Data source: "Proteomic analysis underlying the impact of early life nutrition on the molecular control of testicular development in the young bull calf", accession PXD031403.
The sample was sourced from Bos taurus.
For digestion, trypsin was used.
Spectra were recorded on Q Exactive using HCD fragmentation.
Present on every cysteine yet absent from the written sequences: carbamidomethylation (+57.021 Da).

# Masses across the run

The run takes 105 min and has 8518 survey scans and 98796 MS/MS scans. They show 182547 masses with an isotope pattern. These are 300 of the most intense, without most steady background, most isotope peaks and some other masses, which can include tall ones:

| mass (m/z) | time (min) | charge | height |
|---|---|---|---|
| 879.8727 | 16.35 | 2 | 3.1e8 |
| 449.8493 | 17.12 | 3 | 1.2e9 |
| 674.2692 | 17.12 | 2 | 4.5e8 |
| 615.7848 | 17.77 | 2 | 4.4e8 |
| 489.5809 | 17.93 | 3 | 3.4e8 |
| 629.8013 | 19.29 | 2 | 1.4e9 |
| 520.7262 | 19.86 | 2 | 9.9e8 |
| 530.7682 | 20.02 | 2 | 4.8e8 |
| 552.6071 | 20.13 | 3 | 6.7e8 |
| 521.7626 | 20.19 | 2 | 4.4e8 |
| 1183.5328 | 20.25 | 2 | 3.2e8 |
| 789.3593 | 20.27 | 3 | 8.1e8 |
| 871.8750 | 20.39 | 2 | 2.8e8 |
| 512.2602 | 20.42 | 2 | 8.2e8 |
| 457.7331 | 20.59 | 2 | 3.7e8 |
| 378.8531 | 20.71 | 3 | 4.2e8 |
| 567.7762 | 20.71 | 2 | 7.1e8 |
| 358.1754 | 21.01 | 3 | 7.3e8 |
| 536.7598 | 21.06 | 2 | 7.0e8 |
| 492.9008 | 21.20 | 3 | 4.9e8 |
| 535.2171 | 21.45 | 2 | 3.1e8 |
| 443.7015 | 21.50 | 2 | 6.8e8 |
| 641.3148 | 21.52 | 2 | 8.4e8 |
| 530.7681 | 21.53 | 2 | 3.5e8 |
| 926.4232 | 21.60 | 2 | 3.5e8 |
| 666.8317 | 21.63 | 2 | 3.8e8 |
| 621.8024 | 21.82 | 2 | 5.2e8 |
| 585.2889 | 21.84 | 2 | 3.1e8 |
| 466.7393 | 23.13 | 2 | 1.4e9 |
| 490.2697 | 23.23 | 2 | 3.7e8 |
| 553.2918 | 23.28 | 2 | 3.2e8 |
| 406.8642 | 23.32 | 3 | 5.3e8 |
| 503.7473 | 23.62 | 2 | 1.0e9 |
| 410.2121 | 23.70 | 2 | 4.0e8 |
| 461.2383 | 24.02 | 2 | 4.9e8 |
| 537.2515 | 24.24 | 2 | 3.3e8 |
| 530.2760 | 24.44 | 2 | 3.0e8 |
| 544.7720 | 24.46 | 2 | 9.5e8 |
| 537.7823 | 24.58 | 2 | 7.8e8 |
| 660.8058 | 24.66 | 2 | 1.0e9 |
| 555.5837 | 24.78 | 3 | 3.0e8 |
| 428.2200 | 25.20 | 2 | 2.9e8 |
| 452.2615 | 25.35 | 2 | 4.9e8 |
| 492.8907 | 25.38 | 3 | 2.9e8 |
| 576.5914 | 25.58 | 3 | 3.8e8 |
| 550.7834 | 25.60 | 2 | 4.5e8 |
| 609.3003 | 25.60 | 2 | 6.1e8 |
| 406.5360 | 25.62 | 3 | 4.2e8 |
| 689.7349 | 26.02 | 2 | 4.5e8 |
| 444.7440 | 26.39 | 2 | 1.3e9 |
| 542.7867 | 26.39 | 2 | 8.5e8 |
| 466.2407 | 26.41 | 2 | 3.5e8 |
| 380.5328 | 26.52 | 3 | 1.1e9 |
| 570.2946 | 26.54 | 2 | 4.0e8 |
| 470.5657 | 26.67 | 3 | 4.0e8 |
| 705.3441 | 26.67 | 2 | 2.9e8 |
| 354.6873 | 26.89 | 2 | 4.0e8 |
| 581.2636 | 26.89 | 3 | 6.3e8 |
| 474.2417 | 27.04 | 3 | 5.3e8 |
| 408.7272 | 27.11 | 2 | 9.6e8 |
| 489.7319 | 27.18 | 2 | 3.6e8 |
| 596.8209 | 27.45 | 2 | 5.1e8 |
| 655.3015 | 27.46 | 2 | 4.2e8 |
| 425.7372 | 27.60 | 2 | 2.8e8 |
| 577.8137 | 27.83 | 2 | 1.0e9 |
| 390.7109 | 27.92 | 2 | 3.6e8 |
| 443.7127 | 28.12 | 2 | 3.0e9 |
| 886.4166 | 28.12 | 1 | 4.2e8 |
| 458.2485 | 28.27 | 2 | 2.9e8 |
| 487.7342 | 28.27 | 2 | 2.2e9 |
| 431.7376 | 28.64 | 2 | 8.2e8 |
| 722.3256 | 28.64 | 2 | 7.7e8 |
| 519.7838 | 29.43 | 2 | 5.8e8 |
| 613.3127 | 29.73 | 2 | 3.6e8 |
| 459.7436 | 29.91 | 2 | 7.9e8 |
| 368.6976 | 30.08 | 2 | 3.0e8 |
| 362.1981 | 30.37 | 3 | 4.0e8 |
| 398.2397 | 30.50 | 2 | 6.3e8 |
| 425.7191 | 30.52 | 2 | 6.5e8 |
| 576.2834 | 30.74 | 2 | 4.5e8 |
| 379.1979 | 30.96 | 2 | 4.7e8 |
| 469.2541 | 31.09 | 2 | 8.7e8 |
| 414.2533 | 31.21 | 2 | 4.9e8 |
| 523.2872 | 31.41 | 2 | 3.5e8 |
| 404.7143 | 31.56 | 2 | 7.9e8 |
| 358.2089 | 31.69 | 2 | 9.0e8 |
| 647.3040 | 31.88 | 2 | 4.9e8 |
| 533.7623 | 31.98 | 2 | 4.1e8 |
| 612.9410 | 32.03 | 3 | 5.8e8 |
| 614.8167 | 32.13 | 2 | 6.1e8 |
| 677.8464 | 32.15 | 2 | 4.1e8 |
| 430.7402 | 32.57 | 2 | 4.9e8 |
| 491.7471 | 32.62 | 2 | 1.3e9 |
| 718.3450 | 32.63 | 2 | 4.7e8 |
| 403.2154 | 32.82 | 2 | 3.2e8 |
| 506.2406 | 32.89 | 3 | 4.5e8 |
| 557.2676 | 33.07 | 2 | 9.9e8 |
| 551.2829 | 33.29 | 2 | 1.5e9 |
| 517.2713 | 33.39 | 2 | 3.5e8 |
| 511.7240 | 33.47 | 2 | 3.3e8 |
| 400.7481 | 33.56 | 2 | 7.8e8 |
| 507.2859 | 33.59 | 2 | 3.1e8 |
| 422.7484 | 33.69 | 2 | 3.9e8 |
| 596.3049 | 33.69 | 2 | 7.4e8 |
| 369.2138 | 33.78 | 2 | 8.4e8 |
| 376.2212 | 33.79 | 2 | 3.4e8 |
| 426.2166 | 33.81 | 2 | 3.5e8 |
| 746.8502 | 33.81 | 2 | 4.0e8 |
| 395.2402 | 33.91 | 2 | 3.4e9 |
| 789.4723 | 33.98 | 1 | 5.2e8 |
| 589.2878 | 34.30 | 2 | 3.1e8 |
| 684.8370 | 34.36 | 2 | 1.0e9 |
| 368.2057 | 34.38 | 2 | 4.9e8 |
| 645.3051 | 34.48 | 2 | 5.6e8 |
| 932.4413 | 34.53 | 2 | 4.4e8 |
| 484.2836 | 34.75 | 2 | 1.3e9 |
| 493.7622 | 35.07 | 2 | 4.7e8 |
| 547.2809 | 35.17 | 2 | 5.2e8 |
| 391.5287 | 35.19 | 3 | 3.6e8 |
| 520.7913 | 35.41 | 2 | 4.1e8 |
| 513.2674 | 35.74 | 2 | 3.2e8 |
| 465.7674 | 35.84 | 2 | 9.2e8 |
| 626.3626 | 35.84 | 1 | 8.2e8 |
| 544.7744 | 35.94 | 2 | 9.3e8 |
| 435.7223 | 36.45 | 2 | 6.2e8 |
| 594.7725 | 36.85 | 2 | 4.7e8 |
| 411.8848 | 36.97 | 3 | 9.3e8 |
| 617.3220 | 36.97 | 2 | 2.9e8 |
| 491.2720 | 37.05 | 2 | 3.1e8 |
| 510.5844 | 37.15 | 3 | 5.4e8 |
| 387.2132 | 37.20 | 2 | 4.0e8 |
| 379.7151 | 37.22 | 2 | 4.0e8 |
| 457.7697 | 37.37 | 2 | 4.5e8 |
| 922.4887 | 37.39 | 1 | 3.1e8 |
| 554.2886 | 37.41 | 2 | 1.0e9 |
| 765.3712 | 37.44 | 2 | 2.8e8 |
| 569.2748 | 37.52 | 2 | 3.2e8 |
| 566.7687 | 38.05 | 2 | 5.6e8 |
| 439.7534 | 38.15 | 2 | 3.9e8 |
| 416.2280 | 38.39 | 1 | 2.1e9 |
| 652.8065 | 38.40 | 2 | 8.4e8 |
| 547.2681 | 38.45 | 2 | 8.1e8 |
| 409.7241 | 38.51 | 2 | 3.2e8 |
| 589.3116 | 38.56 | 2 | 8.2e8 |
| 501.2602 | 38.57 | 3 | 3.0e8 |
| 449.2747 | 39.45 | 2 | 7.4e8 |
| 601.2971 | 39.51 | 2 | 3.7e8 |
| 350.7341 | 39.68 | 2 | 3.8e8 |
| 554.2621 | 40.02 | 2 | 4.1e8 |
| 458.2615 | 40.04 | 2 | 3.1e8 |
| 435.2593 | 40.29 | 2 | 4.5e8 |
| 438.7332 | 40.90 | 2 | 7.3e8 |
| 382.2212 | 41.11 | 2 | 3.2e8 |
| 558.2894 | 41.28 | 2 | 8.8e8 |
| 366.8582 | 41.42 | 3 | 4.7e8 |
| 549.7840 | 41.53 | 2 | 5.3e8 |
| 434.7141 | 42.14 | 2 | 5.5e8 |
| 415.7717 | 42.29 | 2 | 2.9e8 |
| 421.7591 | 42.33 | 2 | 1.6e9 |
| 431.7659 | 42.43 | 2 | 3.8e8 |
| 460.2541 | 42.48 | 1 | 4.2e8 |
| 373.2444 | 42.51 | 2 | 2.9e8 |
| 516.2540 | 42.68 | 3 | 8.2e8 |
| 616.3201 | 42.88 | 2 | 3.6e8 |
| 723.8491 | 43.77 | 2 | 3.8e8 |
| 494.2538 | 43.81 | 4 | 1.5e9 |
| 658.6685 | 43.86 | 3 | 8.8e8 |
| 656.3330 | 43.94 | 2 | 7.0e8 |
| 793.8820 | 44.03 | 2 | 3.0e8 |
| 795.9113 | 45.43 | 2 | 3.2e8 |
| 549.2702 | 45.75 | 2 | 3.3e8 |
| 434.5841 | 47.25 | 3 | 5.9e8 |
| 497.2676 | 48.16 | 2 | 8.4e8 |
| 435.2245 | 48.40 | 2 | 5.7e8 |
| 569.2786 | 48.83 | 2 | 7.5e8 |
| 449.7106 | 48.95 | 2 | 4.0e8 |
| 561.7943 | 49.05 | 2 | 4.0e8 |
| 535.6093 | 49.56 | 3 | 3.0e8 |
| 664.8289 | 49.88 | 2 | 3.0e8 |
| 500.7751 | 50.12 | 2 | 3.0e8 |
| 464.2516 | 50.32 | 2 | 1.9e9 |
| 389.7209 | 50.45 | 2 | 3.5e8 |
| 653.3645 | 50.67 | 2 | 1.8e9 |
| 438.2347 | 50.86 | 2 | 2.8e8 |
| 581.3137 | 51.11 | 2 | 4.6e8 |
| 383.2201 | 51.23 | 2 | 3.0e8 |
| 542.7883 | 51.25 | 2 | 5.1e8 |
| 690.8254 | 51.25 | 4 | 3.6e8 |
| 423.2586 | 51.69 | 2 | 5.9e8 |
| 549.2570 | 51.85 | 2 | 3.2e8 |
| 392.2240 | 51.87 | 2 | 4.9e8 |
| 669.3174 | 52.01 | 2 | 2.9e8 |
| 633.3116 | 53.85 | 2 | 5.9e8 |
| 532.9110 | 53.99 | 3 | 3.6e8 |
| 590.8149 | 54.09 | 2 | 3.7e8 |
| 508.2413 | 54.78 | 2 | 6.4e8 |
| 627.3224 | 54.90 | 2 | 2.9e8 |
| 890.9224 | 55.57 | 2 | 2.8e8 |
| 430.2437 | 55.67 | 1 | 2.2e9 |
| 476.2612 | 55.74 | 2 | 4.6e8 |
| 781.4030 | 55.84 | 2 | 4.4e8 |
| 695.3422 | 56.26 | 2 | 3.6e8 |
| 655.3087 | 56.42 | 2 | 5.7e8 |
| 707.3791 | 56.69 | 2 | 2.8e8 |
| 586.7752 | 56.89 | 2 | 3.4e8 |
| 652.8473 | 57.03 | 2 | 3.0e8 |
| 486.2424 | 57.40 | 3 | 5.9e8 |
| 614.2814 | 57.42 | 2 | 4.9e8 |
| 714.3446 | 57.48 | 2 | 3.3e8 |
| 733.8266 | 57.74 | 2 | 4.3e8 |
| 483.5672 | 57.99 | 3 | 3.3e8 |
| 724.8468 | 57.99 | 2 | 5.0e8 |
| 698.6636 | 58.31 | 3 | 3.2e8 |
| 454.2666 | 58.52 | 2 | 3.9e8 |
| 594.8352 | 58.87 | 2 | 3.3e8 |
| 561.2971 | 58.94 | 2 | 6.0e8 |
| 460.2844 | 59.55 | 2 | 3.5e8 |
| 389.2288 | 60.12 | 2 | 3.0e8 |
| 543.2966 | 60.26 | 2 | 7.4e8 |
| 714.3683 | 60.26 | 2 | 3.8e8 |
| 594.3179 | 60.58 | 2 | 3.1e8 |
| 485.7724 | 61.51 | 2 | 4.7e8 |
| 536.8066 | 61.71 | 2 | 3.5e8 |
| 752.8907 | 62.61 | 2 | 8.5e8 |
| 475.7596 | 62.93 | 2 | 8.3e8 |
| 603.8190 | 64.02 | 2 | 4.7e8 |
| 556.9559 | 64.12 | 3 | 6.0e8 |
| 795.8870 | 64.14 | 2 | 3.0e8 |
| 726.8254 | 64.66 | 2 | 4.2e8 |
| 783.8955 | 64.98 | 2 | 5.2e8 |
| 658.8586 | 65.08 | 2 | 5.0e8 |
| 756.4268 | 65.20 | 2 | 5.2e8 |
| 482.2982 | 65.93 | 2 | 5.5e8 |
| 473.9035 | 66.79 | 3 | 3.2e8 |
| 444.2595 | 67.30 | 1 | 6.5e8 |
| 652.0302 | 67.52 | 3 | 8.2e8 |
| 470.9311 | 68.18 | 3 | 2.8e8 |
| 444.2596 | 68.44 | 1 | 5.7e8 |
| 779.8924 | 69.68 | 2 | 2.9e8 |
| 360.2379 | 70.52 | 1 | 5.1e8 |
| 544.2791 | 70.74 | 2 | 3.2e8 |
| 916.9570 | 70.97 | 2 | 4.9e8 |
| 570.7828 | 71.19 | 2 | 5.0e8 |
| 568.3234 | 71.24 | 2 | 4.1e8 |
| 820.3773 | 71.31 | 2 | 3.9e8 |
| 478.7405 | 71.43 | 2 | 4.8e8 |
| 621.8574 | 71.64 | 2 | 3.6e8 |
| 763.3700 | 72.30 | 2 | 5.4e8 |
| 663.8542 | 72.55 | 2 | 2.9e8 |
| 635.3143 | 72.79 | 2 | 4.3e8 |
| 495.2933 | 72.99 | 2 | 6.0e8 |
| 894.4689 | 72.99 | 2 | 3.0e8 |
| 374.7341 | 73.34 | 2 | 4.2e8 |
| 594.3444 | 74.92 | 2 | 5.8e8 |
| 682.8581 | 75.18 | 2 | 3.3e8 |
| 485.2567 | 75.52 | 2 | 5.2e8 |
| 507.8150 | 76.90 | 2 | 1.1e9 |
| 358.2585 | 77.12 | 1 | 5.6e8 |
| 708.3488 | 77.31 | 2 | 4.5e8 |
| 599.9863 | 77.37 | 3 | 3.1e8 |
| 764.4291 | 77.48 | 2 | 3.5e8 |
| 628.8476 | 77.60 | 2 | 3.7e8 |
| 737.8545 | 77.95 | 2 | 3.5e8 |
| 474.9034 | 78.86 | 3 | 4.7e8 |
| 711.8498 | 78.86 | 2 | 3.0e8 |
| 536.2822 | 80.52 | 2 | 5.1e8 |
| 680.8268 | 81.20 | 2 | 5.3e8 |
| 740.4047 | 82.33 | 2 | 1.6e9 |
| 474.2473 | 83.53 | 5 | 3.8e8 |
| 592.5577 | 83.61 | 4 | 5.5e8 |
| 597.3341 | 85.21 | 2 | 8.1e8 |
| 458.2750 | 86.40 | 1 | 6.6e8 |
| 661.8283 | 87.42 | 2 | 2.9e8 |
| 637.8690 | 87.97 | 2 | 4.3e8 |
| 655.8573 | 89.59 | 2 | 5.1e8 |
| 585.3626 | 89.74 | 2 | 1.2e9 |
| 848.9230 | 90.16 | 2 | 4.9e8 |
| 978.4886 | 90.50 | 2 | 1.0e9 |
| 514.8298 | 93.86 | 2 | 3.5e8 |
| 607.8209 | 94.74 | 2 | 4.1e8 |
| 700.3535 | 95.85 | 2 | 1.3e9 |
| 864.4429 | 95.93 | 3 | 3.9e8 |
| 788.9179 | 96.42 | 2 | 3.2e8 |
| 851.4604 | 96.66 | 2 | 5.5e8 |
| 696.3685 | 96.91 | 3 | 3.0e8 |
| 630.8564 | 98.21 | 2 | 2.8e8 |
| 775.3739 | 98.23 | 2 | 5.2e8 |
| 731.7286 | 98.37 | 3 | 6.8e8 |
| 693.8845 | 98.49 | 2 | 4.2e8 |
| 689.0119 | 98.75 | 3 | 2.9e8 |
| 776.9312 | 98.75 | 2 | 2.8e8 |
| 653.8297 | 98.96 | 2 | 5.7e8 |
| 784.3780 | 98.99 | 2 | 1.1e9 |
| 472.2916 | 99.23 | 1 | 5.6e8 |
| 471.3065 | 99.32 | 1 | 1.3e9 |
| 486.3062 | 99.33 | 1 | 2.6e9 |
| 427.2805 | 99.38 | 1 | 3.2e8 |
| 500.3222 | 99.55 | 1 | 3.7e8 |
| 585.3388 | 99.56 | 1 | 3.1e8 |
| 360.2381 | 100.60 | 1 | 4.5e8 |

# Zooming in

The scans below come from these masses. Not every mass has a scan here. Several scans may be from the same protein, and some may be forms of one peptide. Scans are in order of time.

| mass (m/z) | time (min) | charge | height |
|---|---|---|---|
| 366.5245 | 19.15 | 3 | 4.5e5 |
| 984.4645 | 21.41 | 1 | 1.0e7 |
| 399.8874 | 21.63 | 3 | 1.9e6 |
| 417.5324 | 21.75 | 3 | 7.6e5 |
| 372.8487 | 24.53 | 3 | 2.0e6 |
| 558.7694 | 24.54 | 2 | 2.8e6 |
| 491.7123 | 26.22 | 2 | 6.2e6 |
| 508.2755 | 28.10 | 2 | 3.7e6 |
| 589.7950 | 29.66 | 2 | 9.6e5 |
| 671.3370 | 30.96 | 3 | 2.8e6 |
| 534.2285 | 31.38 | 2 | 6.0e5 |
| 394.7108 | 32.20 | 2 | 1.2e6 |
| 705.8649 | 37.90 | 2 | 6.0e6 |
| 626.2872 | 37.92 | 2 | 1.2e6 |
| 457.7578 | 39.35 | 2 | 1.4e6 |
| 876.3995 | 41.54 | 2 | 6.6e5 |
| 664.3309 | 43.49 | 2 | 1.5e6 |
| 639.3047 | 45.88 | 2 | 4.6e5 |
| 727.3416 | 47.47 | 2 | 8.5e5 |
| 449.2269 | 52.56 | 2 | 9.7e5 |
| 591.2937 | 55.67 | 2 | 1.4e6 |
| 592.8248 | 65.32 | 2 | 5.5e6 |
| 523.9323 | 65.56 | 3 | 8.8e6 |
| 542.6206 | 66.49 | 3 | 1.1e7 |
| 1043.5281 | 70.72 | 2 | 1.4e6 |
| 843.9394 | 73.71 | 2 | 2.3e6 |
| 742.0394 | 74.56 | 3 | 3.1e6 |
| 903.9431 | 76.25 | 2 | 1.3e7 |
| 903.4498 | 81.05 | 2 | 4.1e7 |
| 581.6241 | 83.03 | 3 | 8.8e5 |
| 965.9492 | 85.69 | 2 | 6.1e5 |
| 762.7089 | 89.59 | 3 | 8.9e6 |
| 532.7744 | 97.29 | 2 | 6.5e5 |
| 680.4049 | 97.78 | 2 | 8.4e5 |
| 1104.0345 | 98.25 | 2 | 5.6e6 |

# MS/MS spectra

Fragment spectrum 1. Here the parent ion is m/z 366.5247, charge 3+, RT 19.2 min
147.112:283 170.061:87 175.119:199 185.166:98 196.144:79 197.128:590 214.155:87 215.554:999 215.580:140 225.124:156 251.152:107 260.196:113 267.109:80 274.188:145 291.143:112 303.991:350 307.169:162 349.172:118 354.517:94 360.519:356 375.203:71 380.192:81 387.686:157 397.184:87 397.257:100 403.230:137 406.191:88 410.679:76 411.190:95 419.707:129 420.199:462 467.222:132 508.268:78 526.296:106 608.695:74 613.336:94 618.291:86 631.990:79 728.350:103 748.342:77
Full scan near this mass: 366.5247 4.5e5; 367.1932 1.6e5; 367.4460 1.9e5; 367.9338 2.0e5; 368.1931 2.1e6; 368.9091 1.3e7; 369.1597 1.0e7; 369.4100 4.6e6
Peptide call: QIQDSEHIK
Confidence: confident
Peak annotations: y1 (147.112), a2 (214.155), b2-17 (225.124), y2 (260.196), y5^2 (307.169), p-18^3 (360.519), int. EHI (380.192), y3 (397.257), b7-18^2 (410.679), y7-18^2 (419.707), y7-17^2 (420.199), b4-18 (467.222), y4 (526.296), y5 (613.336), y6 (728.350)

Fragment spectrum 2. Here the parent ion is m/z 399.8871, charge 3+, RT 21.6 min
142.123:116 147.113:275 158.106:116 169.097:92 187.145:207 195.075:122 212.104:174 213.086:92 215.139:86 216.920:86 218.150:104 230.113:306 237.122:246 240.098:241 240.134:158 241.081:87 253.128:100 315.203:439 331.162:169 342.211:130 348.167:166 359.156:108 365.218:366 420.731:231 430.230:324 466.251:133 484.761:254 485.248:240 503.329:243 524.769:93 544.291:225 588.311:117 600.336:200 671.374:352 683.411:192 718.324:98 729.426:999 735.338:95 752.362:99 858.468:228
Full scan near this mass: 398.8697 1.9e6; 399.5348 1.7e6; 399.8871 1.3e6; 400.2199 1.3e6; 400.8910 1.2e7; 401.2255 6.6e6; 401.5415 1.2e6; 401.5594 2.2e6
Peptide call: EQEKPTGLPAK
Confidence: probable
Peak annotations: y1 (147.113), y3^2 (158.106), y2 (218.150), a2 (230.113), b2-18 (240.098), b2-17 (241.081), y3 (315.203), y7^2 (342.211), b6-18^2 (348.167), a3 (359.156), y7 (683.411), b7-18 (752.362)

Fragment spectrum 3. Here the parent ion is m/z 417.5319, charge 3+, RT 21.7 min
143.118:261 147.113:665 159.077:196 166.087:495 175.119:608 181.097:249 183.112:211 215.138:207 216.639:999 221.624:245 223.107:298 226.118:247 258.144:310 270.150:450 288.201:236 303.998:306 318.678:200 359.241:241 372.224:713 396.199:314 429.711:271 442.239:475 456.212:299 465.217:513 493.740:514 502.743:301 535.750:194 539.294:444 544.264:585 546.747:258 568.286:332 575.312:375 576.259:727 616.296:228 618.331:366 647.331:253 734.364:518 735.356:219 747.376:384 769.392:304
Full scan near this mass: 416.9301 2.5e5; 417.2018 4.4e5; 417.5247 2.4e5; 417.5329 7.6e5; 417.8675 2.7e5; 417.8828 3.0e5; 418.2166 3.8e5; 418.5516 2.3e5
Peptide call: VM[Oxidation]EQEWREK
Confidence: probable
Peak annotations: y1 (147.113), b2-64 (183.112), y2-18 (258.144), p-64^3 (396.199), y6-17^2 (429.711), y7-18^2 (493.740), y7^2 (502.743), y8-64^2 (544.264), y8^2 (576.259), y4 (618.331), y5 (747.376)
Looks chimeric with: GLRDPPEDPQK, 3+, precursor 417.88. Ions: y3 (372.224), b4 (442.239), b5 (539.294), y5 (616.296)

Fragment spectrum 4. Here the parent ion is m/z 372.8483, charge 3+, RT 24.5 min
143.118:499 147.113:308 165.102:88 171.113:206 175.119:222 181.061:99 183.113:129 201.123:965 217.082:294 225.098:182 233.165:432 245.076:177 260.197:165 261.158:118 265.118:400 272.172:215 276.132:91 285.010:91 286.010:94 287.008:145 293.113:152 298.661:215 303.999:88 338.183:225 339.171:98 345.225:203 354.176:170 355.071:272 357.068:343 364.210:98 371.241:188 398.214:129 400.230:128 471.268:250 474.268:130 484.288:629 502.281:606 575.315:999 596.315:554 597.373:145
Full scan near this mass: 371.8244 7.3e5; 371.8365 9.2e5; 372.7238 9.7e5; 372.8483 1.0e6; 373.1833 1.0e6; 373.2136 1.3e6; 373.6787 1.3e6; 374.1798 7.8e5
Peptide call: DLYEPTHGGK
Confidence: probable
Peak annotations: y1 (147.113), a2 (201.123), y3 (261.158), y6^2 (298.661), y7-18^2 (354.176), y4 (398.214), y6 (596.315)

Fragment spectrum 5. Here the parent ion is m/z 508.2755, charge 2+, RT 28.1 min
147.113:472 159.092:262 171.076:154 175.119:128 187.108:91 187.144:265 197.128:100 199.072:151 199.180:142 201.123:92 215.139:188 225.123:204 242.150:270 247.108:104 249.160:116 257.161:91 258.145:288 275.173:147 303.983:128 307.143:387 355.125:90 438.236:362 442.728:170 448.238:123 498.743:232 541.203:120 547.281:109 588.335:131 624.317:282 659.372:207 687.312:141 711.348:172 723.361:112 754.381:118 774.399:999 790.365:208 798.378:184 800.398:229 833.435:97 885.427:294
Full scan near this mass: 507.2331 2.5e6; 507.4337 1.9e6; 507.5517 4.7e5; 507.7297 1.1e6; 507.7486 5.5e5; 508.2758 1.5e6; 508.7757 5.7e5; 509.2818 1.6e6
Peptide call: LQDAAEQLK
Confidence: probable
Not ruled out: LQDAAELQK, unlikely
Peak annotations for the first candidate: y1 (147.113), b2-17 (225.123), b2 (242.150), y8-18^2 (442.728), y5 (588.335), y6 (659.372), y7 (774.399), y8-17 (885.427)

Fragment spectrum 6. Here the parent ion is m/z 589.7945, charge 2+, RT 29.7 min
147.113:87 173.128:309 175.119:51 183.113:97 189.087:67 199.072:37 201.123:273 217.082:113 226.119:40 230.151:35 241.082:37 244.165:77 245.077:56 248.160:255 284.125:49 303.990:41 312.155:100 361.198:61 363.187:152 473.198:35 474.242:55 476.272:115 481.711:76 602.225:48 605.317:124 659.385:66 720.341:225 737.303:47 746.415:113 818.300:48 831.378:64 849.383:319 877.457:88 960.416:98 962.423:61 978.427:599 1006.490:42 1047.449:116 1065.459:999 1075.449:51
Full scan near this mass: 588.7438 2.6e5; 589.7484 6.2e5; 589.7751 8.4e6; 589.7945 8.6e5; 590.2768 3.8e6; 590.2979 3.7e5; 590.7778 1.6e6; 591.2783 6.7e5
Peptide call: ATEMSSAVVQR
Confidence: probable
Peak annotations: y1 (175.119), b3-18 (284.125), y6 (659.385), y7 (746.415), y8 (877.457), y9 (1006.490)
Looks chimeric with: ISEEDELDTK, 2+, precursor 589.77. Ions: y1 (147.113), b2 (201.123), y2 (248.160), y3 (363.187), y4 (476.272), y5 (605.317), y6 (720.341), y7 (849.383), y8 (978.427), y9 (1065.459)

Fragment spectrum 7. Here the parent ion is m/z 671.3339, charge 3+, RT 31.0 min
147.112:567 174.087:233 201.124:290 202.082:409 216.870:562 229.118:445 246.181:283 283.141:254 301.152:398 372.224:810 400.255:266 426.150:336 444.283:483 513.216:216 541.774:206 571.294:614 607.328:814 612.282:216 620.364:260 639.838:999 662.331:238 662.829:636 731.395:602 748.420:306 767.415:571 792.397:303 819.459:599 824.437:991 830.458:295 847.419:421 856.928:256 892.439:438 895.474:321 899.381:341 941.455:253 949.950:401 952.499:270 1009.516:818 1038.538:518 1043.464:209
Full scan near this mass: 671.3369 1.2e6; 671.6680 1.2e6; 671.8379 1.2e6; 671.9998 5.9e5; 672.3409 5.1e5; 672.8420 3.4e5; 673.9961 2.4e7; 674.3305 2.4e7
Peptide call: NSVQTSIENPTNSQHQVK as its M+1 isotope
Confidence: probable
Peak annotations: y1 (147.112), a2 (174.087), b2 (202.082), y2 (246.181), b3-18 (283.141), b3 (301.152), y15-17^2 (847.419), y9 (1038.538)

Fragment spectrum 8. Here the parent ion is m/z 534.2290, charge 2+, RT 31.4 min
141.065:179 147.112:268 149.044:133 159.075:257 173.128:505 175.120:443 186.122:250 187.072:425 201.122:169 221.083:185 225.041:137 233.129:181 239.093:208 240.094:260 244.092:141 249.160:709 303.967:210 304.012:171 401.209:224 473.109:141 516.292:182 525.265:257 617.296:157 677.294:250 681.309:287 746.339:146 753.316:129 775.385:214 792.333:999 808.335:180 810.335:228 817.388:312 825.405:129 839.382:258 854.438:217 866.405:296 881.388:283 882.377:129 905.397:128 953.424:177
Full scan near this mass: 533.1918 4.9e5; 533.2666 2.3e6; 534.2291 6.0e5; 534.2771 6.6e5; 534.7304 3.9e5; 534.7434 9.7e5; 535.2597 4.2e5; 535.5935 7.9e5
Peptide call: GEAEDM[Oxidation]LMR
Confidence: possible
Not ruled out: GEAEDMLM[Oxidation]R, unlikely
Peak annotations for the first candidate: a2 (159.075), y1 (175.120), b2 (187.072), y5 (681.309), y6-18 (792.333), y7-64 (817.388), y7 (881.388)

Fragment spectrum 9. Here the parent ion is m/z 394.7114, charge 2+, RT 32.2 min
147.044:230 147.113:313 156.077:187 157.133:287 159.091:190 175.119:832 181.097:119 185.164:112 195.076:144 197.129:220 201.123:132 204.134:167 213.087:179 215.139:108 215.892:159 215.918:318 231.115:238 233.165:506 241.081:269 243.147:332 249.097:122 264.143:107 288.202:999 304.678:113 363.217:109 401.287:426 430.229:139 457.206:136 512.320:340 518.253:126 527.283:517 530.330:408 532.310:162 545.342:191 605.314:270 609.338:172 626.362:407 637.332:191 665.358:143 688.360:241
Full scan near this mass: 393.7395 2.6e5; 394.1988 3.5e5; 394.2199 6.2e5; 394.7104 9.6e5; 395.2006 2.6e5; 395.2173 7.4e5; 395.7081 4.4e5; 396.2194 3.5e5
Peptide call: unidentified

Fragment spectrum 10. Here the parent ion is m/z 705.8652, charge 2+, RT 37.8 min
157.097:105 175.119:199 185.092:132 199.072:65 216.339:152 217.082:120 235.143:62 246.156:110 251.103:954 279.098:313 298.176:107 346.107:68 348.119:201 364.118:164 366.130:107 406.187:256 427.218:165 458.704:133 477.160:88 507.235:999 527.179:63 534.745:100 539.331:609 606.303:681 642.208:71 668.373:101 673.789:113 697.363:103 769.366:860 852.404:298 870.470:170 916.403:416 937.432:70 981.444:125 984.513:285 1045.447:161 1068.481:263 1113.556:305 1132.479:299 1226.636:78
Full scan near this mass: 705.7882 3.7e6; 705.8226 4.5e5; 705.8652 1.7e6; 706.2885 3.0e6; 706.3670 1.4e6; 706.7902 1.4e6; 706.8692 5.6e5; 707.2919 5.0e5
Peptide call: SPIENTTEPPAVR
Confidence: confident
Peak annotations: a2 (157.097), y1 (175.119), b2 (185.092), b3 (298.176), b4 (427.218), y5 (539.331), y6 (668.373), y8 (870.470), y9 (984.513), y10 (1113.556), y11 (1226.636)
Looks chimeric with: DYSEM[Oxidation]YVTCAR, 2+, precursor 705.79. Ions: y2 (246.156), b2 (279.098), b3 (366.130), y3 (406.187), y4 (507.235), y5 (606.303), b5 (642.208), y6 (769.366), y7 (916.403), y8 (1045.447), y9 (1132.479)

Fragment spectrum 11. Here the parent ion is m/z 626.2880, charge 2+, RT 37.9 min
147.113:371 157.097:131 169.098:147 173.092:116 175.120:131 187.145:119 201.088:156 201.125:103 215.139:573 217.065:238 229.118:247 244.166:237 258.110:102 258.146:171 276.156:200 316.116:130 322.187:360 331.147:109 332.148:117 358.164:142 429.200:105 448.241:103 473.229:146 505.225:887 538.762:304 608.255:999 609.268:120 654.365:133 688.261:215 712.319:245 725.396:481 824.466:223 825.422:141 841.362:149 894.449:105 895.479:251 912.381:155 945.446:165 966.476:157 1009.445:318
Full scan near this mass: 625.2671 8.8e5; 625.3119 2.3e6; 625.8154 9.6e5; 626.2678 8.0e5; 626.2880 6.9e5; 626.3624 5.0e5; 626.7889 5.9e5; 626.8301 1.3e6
Peptide call: EIPAEQM[Oxidation]DFR
Confidence: confident
Peak annotations: y1 (175.120), a2 (215.139), y2 (322.187), y8-64^2 (473.229), y8^2 (505.225), int. PAEQM[Oxidation]D (688.261), y5 (712.319), y6 (841.362), y7 (912.381), y8-64 (945.446), y8 (1009.445)
Looks chimeric with: LDEAVAEAHLGK, 2+, precursor 626.83. Ions: y1 (147.113), b2 (229.118), b3 (358.164), b4 (429.200), y7 (725.396), y8 (824.466)

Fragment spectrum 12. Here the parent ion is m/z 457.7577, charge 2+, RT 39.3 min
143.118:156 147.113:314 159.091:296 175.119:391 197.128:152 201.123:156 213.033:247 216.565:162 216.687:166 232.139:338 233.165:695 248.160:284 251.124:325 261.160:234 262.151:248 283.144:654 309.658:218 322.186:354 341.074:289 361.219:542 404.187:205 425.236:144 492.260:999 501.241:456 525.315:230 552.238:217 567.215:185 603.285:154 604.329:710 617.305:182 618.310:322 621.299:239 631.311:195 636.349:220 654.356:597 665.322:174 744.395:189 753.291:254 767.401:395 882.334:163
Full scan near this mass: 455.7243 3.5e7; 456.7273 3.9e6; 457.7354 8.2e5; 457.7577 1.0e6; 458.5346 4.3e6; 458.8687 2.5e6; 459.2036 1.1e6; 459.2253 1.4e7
Peptide call: FLEIGAHK
Confidence: probable
Peak annotations: y1 (147.113), a2 (233.165), b2 (261.160), y5 (525.315), y6-18 (636.349), y6 (654.356)
Looks chimeric with: ANHEDWEMVSR, 3+, precursor 458.54. Ions: y1 (175.119), y2 (262.151), y3 (361.219), y4 (492.260), b5 (567.215), y5 (621.299), b6 (753.291), b7 (882.334)

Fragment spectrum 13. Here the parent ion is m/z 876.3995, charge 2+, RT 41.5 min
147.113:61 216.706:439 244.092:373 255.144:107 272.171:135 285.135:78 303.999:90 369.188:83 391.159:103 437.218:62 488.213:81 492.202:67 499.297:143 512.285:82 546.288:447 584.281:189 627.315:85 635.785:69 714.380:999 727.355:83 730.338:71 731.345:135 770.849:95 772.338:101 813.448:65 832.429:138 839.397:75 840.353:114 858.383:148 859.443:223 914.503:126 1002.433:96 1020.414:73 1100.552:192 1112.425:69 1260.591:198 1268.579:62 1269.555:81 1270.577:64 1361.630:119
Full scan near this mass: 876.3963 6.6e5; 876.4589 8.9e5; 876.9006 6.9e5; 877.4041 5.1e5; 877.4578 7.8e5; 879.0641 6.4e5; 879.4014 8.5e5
Peptide call: DQFTCGETVPAPSTNK
Confidence: confident
Peak annotations: y1 (147.113), b2 (244.092), b3 (391.159), b4 (492.202), y5 (546.288), y7 (714.380), y8 (813.448), y9 (914.503), b9-18 (1020.414), y11 (1100.552), y12 (1260.591), y13 (1361.630)

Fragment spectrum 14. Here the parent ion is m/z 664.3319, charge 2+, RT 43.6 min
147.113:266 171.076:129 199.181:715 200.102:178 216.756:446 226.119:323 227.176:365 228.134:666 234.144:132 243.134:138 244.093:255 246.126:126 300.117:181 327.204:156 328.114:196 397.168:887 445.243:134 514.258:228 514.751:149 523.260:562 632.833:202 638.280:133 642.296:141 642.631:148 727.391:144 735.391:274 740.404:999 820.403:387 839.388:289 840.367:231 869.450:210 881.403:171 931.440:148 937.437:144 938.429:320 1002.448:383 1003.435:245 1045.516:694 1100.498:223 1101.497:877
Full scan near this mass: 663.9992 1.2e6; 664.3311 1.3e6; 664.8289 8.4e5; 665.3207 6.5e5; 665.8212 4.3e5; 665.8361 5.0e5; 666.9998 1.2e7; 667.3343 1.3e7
Peptide call: ESELEPLGNSPR
Confidence: possible
Peak annotations: b3-18 (328.114), y7 (740.404), y8 (869.450)

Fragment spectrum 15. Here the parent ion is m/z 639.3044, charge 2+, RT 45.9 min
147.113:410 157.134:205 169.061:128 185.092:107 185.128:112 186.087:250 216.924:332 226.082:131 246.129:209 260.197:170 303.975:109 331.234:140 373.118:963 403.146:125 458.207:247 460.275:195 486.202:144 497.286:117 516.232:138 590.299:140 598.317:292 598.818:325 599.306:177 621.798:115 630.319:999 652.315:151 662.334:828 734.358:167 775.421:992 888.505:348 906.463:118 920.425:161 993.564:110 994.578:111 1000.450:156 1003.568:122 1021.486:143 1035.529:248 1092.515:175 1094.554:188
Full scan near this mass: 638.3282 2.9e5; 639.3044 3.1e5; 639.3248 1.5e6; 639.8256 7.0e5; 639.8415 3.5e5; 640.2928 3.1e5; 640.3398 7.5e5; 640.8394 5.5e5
Peptide call: GQATWSLEEEK
Confidence: confident
Peak annotations: y1 (147.113), b2-17 (169.061), b2 (186.087), y4-18 (516.232), y6 (734.358), y7 (920.425), y8 (1021.486), y9 (1092.515)
Looks chimeric with: QNM[Oxidation]ILSDEAIK, 2+, precursor 639.32. Ions: y2 (260.197), y3 (331.234), y4 (460.275), y6 (662.334), y7 (775.421), y8 (888.505)

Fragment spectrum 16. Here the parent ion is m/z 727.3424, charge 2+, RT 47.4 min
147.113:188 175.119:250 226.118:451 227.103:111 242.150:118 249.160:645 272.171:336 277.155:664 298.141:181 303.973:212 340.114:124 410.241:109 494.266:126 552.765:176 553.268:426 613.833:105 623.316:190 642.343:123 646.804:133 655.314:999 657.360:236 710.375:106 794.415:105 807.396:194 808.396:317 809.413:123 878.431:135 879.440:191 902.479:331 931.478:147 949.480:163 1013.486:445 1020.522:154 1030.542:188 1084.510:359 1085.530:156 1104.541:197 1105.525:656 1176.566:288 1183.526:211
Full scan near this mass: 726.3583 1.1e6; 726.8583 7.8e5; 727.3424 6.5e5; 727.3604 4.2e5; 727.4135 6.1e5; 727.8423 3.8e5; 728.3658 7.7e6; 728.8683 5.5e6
Peptide call: GSPQAGM[Oxidation]DLSFATR
Confidence: probable
Peak annotations: y1 (175.119), y4 (494.266), y12-64^2 (623.316), y12-17^2 (646.804), y12^2 (655.314), y7 (809.413), y9-64 (949.480), y9 (1013.486), y10 (1084.510)

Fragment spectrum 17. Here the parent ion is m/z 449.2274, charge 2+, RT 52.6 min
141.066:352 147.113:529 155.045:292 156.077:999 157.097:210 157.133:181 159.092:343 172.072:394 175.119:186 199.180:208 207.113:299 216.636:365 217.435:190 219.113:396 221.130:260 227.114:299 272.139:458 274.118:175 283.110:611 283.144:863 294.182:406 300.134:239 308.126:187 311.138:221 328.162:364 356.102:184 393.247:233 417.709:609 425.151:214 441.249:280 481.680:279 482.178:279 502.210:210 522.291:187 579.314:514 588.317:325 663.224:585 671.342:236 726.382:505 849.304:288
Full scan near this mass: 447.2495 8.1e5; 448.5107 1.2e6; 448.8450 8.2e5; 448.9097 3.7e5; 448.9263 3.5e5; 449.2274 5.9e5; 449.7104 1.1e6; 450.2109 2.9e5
Peptide call: GNFGEVFK
Confidence: confident
Peak annotations: y1 (147.113), b2-17 (155.045), b2 (172.072), y2 (294.182), y3 (393.247), y4 (522.291), y5 (579.314), y6 (726.382)

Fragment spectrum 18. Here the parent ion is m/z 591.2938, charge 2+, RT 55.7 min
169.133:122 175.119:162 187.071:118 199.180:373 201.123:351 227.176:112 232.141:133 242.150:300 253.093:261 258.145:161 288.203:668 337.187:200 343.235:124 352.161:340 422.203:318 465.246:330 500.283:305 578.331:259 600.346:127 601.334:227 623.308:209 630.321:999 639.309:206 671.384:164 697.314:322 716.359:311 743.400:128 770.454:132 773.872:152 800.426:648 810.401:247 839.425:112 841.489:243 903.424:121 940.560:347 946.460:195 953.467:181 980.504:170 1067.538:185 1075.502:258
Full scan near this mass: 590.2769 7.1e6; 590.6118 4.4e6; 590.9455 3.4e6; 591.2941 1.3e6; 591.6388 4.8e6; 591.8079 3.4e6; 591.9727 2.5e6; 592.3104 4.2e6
Peptide call: DINSLYDVSR
Confidence: probable
Peak annotations: y1 (175.119), a2 (201.123), y5 (639.309), y7 (839.425), b8-17 (903.424), y8 (953.467)
Looks chimeric with: DHVLLCEGEDTPDLR, 3+, precursor 590.28. Ions: b2 (253.093), y2 (288.203), b3 (352.161), b4 (465.246), y4 (500.283), b5 (578.331), y5 (601.334), y6 (716.359)

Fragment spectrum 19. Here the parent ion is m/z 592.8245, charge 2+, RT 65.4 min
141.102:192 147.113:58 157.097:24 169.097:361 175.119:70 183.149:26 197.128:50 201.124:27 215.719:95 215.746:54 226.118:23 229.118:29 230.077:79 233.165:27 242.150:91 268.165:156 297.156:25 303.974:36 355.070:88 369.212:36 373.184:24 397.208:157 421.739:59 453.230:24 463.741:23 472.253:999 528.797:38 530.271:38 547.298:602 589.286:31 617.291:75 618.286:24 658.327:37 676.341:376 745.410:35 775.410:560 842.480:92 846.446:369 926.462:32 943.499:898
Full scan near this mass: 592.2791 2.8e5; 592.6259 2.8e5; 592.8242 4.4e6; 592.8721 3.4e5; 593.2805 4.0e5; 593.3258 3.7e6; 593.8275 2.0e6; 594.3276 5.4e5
Peptide call: GALPAVEPFQR
Confidence: confident
Peak annotations: int. PA-28 (141.102), int. PA (169.097), y1 (175.119), int. VE-28 (201.124), int. VE (229.118), b3 (242.150), int. PAV (268.165), int. PAVE (397.208), y8-17^2 (463.741), y8^2 (472.253), y9^2 (528.797), y4-17 (530.271), y4 (547.298), y5-18 (658.327), y5 (676.341), y6 (775.410), y7 (846.446), y8 (943.499)

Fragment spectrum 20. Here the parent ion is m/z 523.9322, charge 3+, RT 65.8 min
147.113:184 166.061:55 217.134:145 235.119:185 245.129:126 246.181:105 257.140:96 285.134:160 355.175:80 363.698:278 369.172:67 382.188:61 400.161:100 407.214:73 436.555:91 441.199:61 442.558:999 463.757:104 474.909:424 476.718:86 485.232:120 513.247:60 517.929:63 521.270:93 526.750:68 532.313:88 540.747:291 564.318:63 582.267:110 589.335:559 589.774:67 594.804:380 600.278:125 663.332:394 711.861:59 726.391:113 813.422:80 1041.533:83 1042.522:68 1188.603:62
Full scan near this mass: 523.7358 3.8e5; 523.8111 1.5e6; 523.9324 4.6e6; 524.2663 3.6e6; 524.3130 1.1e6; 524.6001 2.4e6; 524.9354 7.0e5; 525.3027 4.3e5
Peptide call: no peptide assigned

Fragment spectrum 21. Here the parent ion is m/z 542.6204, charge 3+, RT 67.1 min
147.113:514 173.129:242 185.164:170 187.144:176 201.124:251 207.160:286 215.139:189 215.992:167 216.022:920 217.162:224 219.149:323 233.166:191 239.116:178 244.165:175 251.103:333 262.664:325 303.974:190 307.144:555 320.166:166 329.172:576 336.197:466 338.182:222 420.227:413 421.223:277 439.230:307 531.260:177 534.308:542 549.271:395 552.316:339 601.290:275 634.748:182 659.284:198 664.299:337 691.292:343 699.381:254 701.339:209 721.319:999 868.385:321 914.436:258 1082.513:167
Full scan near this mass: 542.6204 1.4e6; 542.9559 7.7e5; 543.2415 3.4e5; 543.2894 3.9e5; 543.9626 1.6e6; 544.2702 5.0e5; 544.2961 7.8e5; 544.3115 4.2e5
Peptide call: none found

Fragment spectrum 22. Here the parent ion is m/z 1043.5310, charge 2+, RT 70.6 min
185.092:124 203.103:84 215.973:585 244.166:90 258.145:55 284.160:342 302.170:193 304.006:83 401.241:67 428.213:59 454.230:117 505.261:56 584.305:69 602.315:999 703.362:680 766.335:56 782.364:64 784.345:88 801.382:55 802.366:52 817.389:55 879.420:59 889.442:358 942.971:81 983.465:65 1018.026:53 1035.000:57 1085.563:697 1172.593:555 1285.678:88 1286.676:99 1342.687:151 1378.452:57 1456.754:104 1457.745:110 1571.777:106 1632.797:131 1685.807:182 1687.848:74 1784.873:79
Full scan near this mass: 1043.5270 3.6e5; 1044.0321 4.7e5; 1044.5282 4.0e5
Peptide call: TTVVNDNGLSPVWTPTQEK
Confidence: confident
Peak annotations: b2-18 (185.092), b2 (203.103), y2-18 (258.145), b3-18 (284.160), b3 (302.170), b4 (401.241), int. VVND (428.213), y4 (505.261), y5-18 (584.305), y5 (602.315), y6 (703.362), b8-17 (784.345), b8 (801.382), y7 (889.442), b10-18 (983.465), p-17^2 (1035.000), y9 (1085.563), y10 (1172.593), y11 (1285.678), y11 isotope (1286.676), y12 (1342.687), y13 (1456.754), y13 isotope (1457.745), y14 (1571.777), y15 (1685.807), y16 (1784.873)

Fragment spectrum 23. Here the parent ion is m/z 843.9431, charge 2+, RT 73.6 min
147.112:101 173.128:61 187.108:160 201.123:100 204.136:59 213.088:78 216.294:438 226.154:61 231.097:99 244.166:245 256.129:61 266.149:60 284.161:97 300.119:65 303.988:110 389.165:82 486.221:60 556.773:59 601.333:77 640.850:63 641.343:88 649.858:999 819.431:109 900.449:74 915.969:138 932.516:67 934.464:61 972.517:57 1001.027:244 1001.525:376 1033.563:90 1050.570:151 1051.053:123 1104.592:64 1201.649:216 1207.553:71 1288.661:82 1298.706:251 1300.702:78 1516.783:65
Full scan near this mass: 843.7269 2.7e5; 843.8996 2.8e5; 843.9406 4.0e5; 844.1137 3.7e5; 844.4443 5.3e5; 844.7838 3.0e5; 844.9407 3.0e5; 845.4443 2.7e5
Peptide call: VSSDPPATITWTLNGK
Confidence: confident
Peak annotations: y1 (147.112), b2 (187.108), y2 (204.136), int. DP (213.088), b3-18 (256.129), int. PPA (266.149), int. SDP (300.119), b4 (389.165), b5 (486.221), y11^2 (601.333), y12-18^2 (640.850), y12-17^2 (641.343), y12^2 (649.858), y7 (819.431), y8 (932.516), y9 (1033.563), y10 (1104.592), y11 (1201.649), y12 (1298.706)

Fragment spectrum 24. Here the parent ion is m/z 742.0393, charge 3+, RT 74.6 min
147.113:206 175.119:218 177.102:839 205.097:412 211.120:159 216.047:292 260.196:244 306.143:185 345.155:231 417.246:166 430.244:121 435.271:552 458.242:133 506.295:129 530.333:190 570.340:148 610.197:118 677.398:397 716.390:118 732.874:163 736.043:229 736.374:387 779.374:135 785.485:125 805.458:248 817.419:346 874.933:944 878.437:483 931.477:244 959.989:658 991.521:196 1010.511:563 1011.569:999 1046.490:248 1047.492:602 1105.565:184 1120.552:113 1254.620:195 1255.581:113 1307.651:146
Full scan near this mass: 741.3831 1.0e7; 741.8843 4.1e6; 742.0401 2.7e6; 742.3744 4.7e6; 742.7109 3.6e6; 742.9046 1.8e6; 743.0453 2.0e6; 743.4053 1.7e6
Peptide call: GFTGIDSDYEKPESPELVLK
Confidence: confident
Peak annotations: y1 (147.113), a2 (177.102), b2 (205.097), y2 (260.196), b3 (306.143), b4-18 (345.155), b5-18 (458.242), y9^2 (506.295), y10^2 (570.340), y12^2 (716.390), p-18^3 (736.043), p-18^3 isotope (736.374), y7 (785.485), y14^2 (817.419), y15^2 (874.933), y16^2 (931.477), y17^2 (959.989), y18^2 (1010.511), y9 (1011.569)

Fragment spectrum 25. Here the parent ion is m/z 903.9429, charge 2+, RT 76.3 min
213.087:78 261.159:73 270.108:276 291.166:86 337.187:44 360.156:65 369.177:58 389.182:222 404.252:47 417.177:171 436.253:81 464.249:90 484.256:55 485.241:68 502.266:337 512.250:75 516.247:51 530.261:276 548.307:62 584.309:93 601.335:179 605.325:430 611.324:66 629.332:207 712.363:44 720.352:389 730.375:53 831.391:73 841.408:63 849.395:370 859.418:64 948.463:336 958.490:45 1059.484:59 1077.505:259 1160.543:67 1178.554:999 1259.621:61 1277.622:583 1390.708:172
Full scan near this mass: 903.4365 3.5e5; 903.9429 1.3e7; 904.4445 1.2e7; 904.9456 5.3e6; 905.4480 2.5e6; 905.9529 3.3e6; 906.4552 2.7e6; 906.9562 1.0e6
Peptide call: GPDFLVTEVEN[Deamidated]GGSLGSK
Confidence: confident
Peak annotations: int. PD (213.087), int. FL (261.159), b3 (270.108), y3 (291.166), int. PDF (360.156), a4 (389.182), y4 (404.252), b4 (417.177), a5 (502.266), b5-18 (512.250), b5 (530.261), y6 (548.307), a6 (601.335), y7 (605.325), b6-18 (611.324), b6 (629.332), b7-18 (712.363), y8 (720.352), b7 (730.375), y9-18 (831.391), b8-18 (841.408), y9 (849.395), b8 (859.418), y10 (948.463), b9 (958.490), y11 (1077.505), y12-18 (1160.543), y12 (1178.554), y13-18 (1259.621), y13 (1277.622), y14 (1390.708)

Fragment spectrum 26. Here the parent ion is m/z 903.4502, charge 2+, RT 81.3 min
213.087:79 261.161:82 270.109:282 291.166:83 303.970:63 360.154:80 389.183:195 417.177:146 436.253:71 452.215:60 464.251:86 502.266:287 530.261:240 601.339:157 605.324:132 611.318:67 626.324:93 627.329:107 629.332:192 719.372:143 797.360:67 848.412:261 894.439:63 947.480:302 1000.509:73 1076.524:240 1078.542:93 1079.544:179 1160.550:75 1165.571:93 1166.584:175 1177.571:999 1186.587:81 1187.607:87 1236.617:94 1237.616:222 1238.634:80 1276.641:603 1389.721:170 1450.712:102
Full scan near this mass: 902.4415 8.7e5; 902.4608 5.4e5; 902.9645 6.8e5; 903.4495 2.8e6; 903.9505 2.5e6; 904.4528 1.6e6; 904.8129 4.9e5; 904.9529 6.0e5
Against scan 25, this peptide measures about 0.99 Da lighter. Shared peaks include that scan's b3, b4, b5, b6, y3 and y7. Moved by the same mass: that scan's y8 to 719.372, y9 to 848.412, y10 to 947.480, y11 to 1076.524, y12 to 1177.571.
Peptide call: GPDFLVTEVENGGSLGSK
Confidence: confident
Peak annotations: int. PD (213.087), int. FL (261.161), b3 (270.109), y3 (291.166), int. PDF (360.154), a4 (389.183), b4 (417.177), a5 (502.266), b5 (530.261), a6 (601.339), y7 (605.324), b6-18 (611.318), b6 (629.332), y8 (719.372), y9 (848.412), p-18^2 (894.439), y10 (947.480), y11 (1076.524), y12-17 (1160.550), y12 (1177.571), y13 (1276.641), y14 (1389.721)

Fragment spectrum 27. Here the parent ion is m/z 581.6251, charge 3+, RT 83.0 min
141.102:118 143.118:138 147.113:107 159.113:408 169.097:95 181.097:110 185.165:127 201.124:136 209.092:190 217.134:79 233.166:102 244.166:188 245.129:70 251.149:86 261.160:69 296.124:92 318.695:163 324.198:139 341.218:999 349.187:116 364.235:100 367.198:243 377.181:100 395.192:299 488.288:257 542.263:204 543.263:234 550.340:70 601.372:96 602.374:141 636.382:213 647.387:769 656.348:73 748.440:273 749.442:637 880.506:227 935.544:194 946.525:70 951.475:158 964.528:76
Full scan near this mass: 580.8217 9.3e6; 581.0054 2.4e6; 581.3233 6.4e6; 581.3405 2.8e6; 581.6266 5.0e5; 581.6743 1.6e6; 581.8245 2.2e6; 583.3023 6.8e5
Peptide call: GLTDLMNVCQHVLDK
Confidence: possible
Not ruled out: EEKEGGARLGAGGASPEK, unlikely
Peak annotations for the first candidate: a2 (143.118), y1 (147.113), a3 (244.166)

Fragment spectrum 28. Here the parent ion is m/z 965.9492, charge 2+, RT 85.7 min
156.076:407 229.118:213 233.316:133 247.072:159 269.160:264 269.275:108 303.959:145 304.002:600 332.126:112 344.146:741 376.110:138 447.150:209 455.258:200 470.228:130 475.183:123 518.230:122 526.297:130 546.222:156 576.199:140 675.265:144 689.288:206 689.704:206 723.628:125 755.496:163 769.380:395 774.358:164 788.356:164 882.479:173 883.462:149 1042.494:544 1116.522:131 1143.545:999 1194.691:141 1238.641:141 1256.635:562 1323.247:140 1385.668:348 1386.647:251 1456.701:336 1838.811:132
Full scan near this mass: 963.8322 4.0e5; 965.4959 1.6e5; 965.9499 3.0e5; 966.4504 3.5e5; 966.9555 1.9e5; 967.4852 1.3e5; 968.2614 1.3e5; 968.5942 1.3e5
Peptide call: VEDMAELTCLNEASVLH
Confidence: confident
Peak annotations: y1 (156.076), b2 (229.118), int. DM (247.072), y2 (269.160), int. MAE (332.126), b3 (344.146), int. EDMA (447.150), y4 (455.258), b4 (475.183), a5 (518.230), y5 (526.297), b5 (546.222), b6 (675.265), y7 (769.380), b7 (788.356), y8 (882.479), y9 (1042.494), y10 (1143.545), y11 (1256.635), y12 (1385.668), y13 (1456.701)

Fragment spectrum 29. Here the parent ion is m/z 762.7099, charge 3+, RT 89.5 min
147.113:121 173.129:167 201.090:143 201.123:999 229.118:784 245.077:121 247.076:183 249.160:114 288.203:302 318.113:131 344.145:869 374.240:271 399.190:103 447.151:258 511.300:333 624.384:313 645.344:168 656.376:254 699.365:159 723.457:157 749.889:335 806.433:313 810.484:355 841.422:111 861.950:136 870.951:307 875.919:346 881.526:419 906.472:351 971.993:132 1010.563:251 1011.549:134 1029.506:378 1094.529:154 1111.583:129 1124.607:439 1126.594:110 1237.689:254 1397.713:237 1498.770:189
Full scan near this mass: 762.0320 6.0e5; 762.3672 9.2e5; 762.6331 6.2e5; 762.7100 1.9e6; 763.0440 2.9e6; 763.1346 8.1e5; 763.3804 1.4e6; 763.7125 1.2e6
Relative to scan 28, the neutral mass is about 355.22 Da heavier. The peaks in common include scan 28's b2 and b3. Shifted by that mass: scan 28's y1 to 511.300 (y4 here), y2 to 624.384 (y5 here), y4 to 810.484 (y7 here), y5 to 881.526 (y8 here), y7 to 1124.607 (y10 here).
Peptide call: VEDMAELTCLNEASVLHNLK
Confidence: confident
Peak annotations: y1 (147.113), a2 (201.123), b2 (229.118), int. ED (245.077), int. DM (247.076), int. DMA (318.113), b3 (344.145), y3 (374.240), int. EDMA (447.151), y4 (511.300), y5 (624.384), y12^2 (699.365), y6 (723.457), y13^2 (749.889), y14^2 (806.433), y7 (810.484), y15-18^2 (861.950), y15^2 (870.951), y8 (881.526), y16^2 (906.472), y17^2 (971.993), y9 (1010.563), y18^2 (1029.506), y10 (1124.607), y11 (1237.689), y12 (1397.713), y13 (1498.770)

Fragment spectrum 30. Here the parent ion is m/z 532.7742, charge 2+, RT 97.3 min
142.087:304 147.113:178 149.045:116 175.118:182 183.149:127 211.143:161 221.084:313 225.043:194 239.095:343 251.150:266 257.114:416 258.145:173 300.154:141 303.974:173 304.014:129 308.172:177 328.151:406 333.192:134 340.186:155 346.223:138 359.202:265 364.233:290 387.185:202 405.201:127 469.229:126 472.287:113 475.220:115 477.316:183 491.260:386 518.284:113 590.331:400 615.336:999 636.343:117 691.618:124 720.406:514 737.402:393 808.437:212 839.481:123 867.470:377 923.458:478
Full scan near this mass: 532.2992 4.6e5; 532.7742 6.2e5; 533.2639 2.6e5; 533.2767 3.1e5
Peptide call: [Acetyl]-VDAFVGTWK
Confidence: confident
Peak annotations: b1 (142.087), y1 (147.113), b2 (257.114), int. VGT (258.145), a3 (300.154), b3 (328.151), y2 (333.192), b4 (475.220), y4 (491.260), y5 (590.331), y6 (737.402), y7 (808.437), y8 (923.458)

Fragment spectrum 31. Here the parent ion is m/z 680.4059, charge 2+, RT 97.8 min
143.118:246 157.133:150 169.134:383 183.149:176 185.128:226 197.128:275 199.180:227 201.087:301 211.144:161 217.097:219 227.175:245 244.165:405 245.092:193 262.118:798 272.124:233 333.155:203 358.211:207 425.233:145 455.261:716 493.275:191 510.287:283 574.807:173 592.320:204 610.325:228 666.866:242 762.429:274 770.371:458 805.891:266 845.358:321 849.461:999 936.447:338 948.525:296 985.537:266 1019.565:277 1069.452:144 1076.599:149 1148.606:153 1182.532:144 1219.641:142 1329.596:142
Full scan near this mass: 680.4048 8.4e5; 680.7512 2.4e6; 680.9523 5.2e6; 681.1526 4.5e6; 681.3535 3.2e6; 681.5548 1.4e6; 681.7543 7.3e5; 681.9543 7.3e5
Peptide call: GILNLNIYNVVK
Confidence: possible
Peak annotations: a2 (143.118), y9 (1076.599)
Looks chimeric with: FNAPLFLSHPHFYNADPVLAEAVSGLHPNPK, 5+, precursor 680.75. Ions: y2 (244.165), b2 (262.118), b3 (333.155), y3 (358.211), y4 (455.261), y5 (592.320), y7 (762.429), y8 (849.461), y9 (948.525), y10 (1019.565), y11 (1148.606), y12 (1219.641)

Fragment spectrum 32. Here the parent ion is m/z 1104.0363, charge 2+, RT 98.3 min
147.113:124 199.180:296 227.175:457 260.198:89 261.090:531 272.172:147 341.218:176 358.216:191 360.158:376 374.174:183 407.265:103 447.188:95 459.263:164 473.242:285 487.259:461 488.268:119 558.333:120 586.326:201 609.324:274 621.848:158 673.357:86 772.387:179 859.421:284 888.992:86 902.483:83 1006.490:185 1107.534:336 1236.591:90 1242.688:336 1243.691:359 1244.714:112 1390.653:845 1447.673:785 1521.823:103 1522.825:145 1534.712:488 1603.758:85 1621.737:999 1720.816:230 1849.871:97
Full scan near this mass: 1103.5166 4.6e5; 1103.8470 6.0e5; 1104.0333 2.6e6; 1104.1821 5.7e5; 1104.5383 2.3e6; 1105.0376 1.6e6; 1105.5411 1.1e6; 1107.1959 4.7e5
Peptide call: LIMEVSSGPGETFSYSDFLK
Confidence: confident
Peak annotations: y1 (147.113), a2 (199.180), b2 (227.175), y2 (260.198), int. ME (261.090), b3 (358.216), int. MEV (360.158), int. IME (374.174), y3 (407.265), int. MEVS (447.188), a4 (459.263), int. IMEV (473.242), b4 (487.259), a5 (558.333), b5 (586.326), y5 (609.324), b6 (673.357), y6 (772.387), y7 (859.421), y8 (1006.490), y9 (1107.534), y10 (1236.591), y12 (1390.653), y13 (1447.673), y14 (1534.712), y15 (1621.737), y16 (1720.816)

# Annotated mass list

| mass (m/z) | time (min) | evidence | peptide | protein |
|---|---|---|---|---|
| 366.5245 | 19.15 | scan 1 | QIQDSEHIK | MYLK |
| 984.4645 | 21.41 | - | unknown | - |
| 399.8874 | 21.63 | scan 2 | EQEKPTGLPAK | AIF1 |
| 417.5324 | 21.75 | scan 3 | VM[Oxidation]EQEWREK | CLTB |
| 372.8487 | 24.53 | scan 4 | DLYEPTHGGK | PAPSS2 |
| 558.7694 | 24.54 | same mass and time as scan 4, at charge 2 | DLYEPTHGGK | PAPSS2 |
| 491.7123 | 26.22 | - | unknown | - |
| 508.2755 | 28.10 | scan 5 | LQDAAEQLK | FNBP4 |
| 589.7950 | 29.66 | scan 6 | ATEMSSAVVQR | FNBP4 |
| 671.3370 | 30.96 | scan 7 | NSVQTSIENPTNSQHQVK as its M+1 isotope | DDX20 |
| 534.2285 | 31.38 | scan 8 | GEAEDM[Oxidation]LMR (site uncertain) | PLCG2 |
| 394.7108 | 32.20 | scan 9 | unknown | - |
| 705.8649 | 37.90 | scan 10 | SPIENTTEPPAVR | SEC24C |
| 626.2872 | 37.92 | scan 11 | EIPAEQM[Oxidation]DFR | MYLK |
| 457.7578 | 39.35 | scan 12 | FLEIGAHK | PLCG2 |
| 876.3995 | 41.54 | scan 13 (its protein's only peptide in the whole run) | DQFTCGETVPAPSTNK | DPH3 (rests on one peptide) |
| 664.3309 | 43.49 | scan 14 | ESELEPLGNSPR (uncertain) | MYLK, if the peptide is right |
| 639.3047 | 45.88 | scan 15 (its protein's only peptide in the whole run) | GQATWSLEEEK | ZFYVE19 (rests on one peptide) |
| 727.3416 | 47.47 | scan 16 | GSPQAGM[Oxidation]DLSFATR | SNTB1 |
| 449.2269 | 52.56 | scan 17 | GNFGEVFK | FER |
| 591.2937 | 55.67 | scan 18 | DINSLYDVSR | PLCG2 |
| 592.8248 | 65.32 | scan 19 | GALPAVEPFQR | POLR1D |
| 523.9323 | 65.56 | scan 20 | unknown | - |
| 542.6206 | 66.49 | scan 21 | unknown | - |
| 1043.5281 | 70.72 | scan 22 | TTVVNDNGLSPVWTPTQEK | PLCG2 |
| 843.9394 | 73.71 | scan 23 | VSSDPPATITWTLNGK | MYLK |
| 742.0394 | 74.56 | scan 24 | GFTGIDSDYEKPESPELVLK | PAPSS2 |
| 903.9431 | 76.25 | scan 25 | GPDFLVTEVEN[Deamidated]GGSLGSK | PKM2 |
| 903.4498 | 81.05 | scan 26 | GPDFLVTEVENGGSLGSK | PKM2 |
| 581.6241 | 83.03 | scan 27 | GLTDLMNVCQHVLDK (uncertain) | POLR1D, if the peptide is right |
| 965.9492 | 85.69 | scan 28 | VEDMAELTCLNEASVLH | MYH10 |
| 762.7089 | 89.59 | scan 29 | VEDMAELTCLNEASVLHNLK | MYH10 |
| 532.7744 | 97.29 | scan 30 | [Acetyl]-VDAFVGTWK | FABP3 |
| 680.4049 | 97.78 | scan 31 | GILNLNIYNVVK (uncertain) | PLCG2, if the peptide is right |
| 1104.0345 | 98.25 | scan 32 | LIMEVSSGPGETFSYSDFLK | AIF1 |

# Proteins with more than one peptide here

- Scans 1, 11 and 23: 3 peptides of Myosin light chain kinase, smooth muscle (MYLK, A0AAA9SPU5). These scans cover residues 963-972, 1347-1362 and 1505-1513 of its 2145 residues. Scan 14 may belong here too.
- Scans 2 and 32: 2 peptides of Allograft inflammatory factor 1 (AIF1, Q9BDK2). These scans cover residues 89-108 and 130-140 of its 147 residues.
- Scans 4 and 24: 2 peptides of 3'-phosphoadenosine 5'-phosphosulfate synthase 2 (PAPSS2, A0AAA9SQ55). These scans cover residues 175-194 and 531-540 of its 621 residues.
- Scans 5 and 6: 2 peptides of Formin-binding protein 4 (FNBP4, F1MD78). These scans cover residues 584-592 and 796-806 of its 1015 residues.
- Scans 8, 12, 18 and 22: 4 peptides of 1-phosphatidylinositol 4,5-bisphosphate phosphodiesterase gamma (PLCG2, A0AAA9S613). These scans cover residues 242-249, 709-717, 803-812 and 1156-1174 of its 1320 residues. Scan 31 may belong here too.
- Scans 28 and 29: 2 peptides of Myosin-10 (MYH10, Q27991). These scans cover residues 87-106 of its 1976 residues.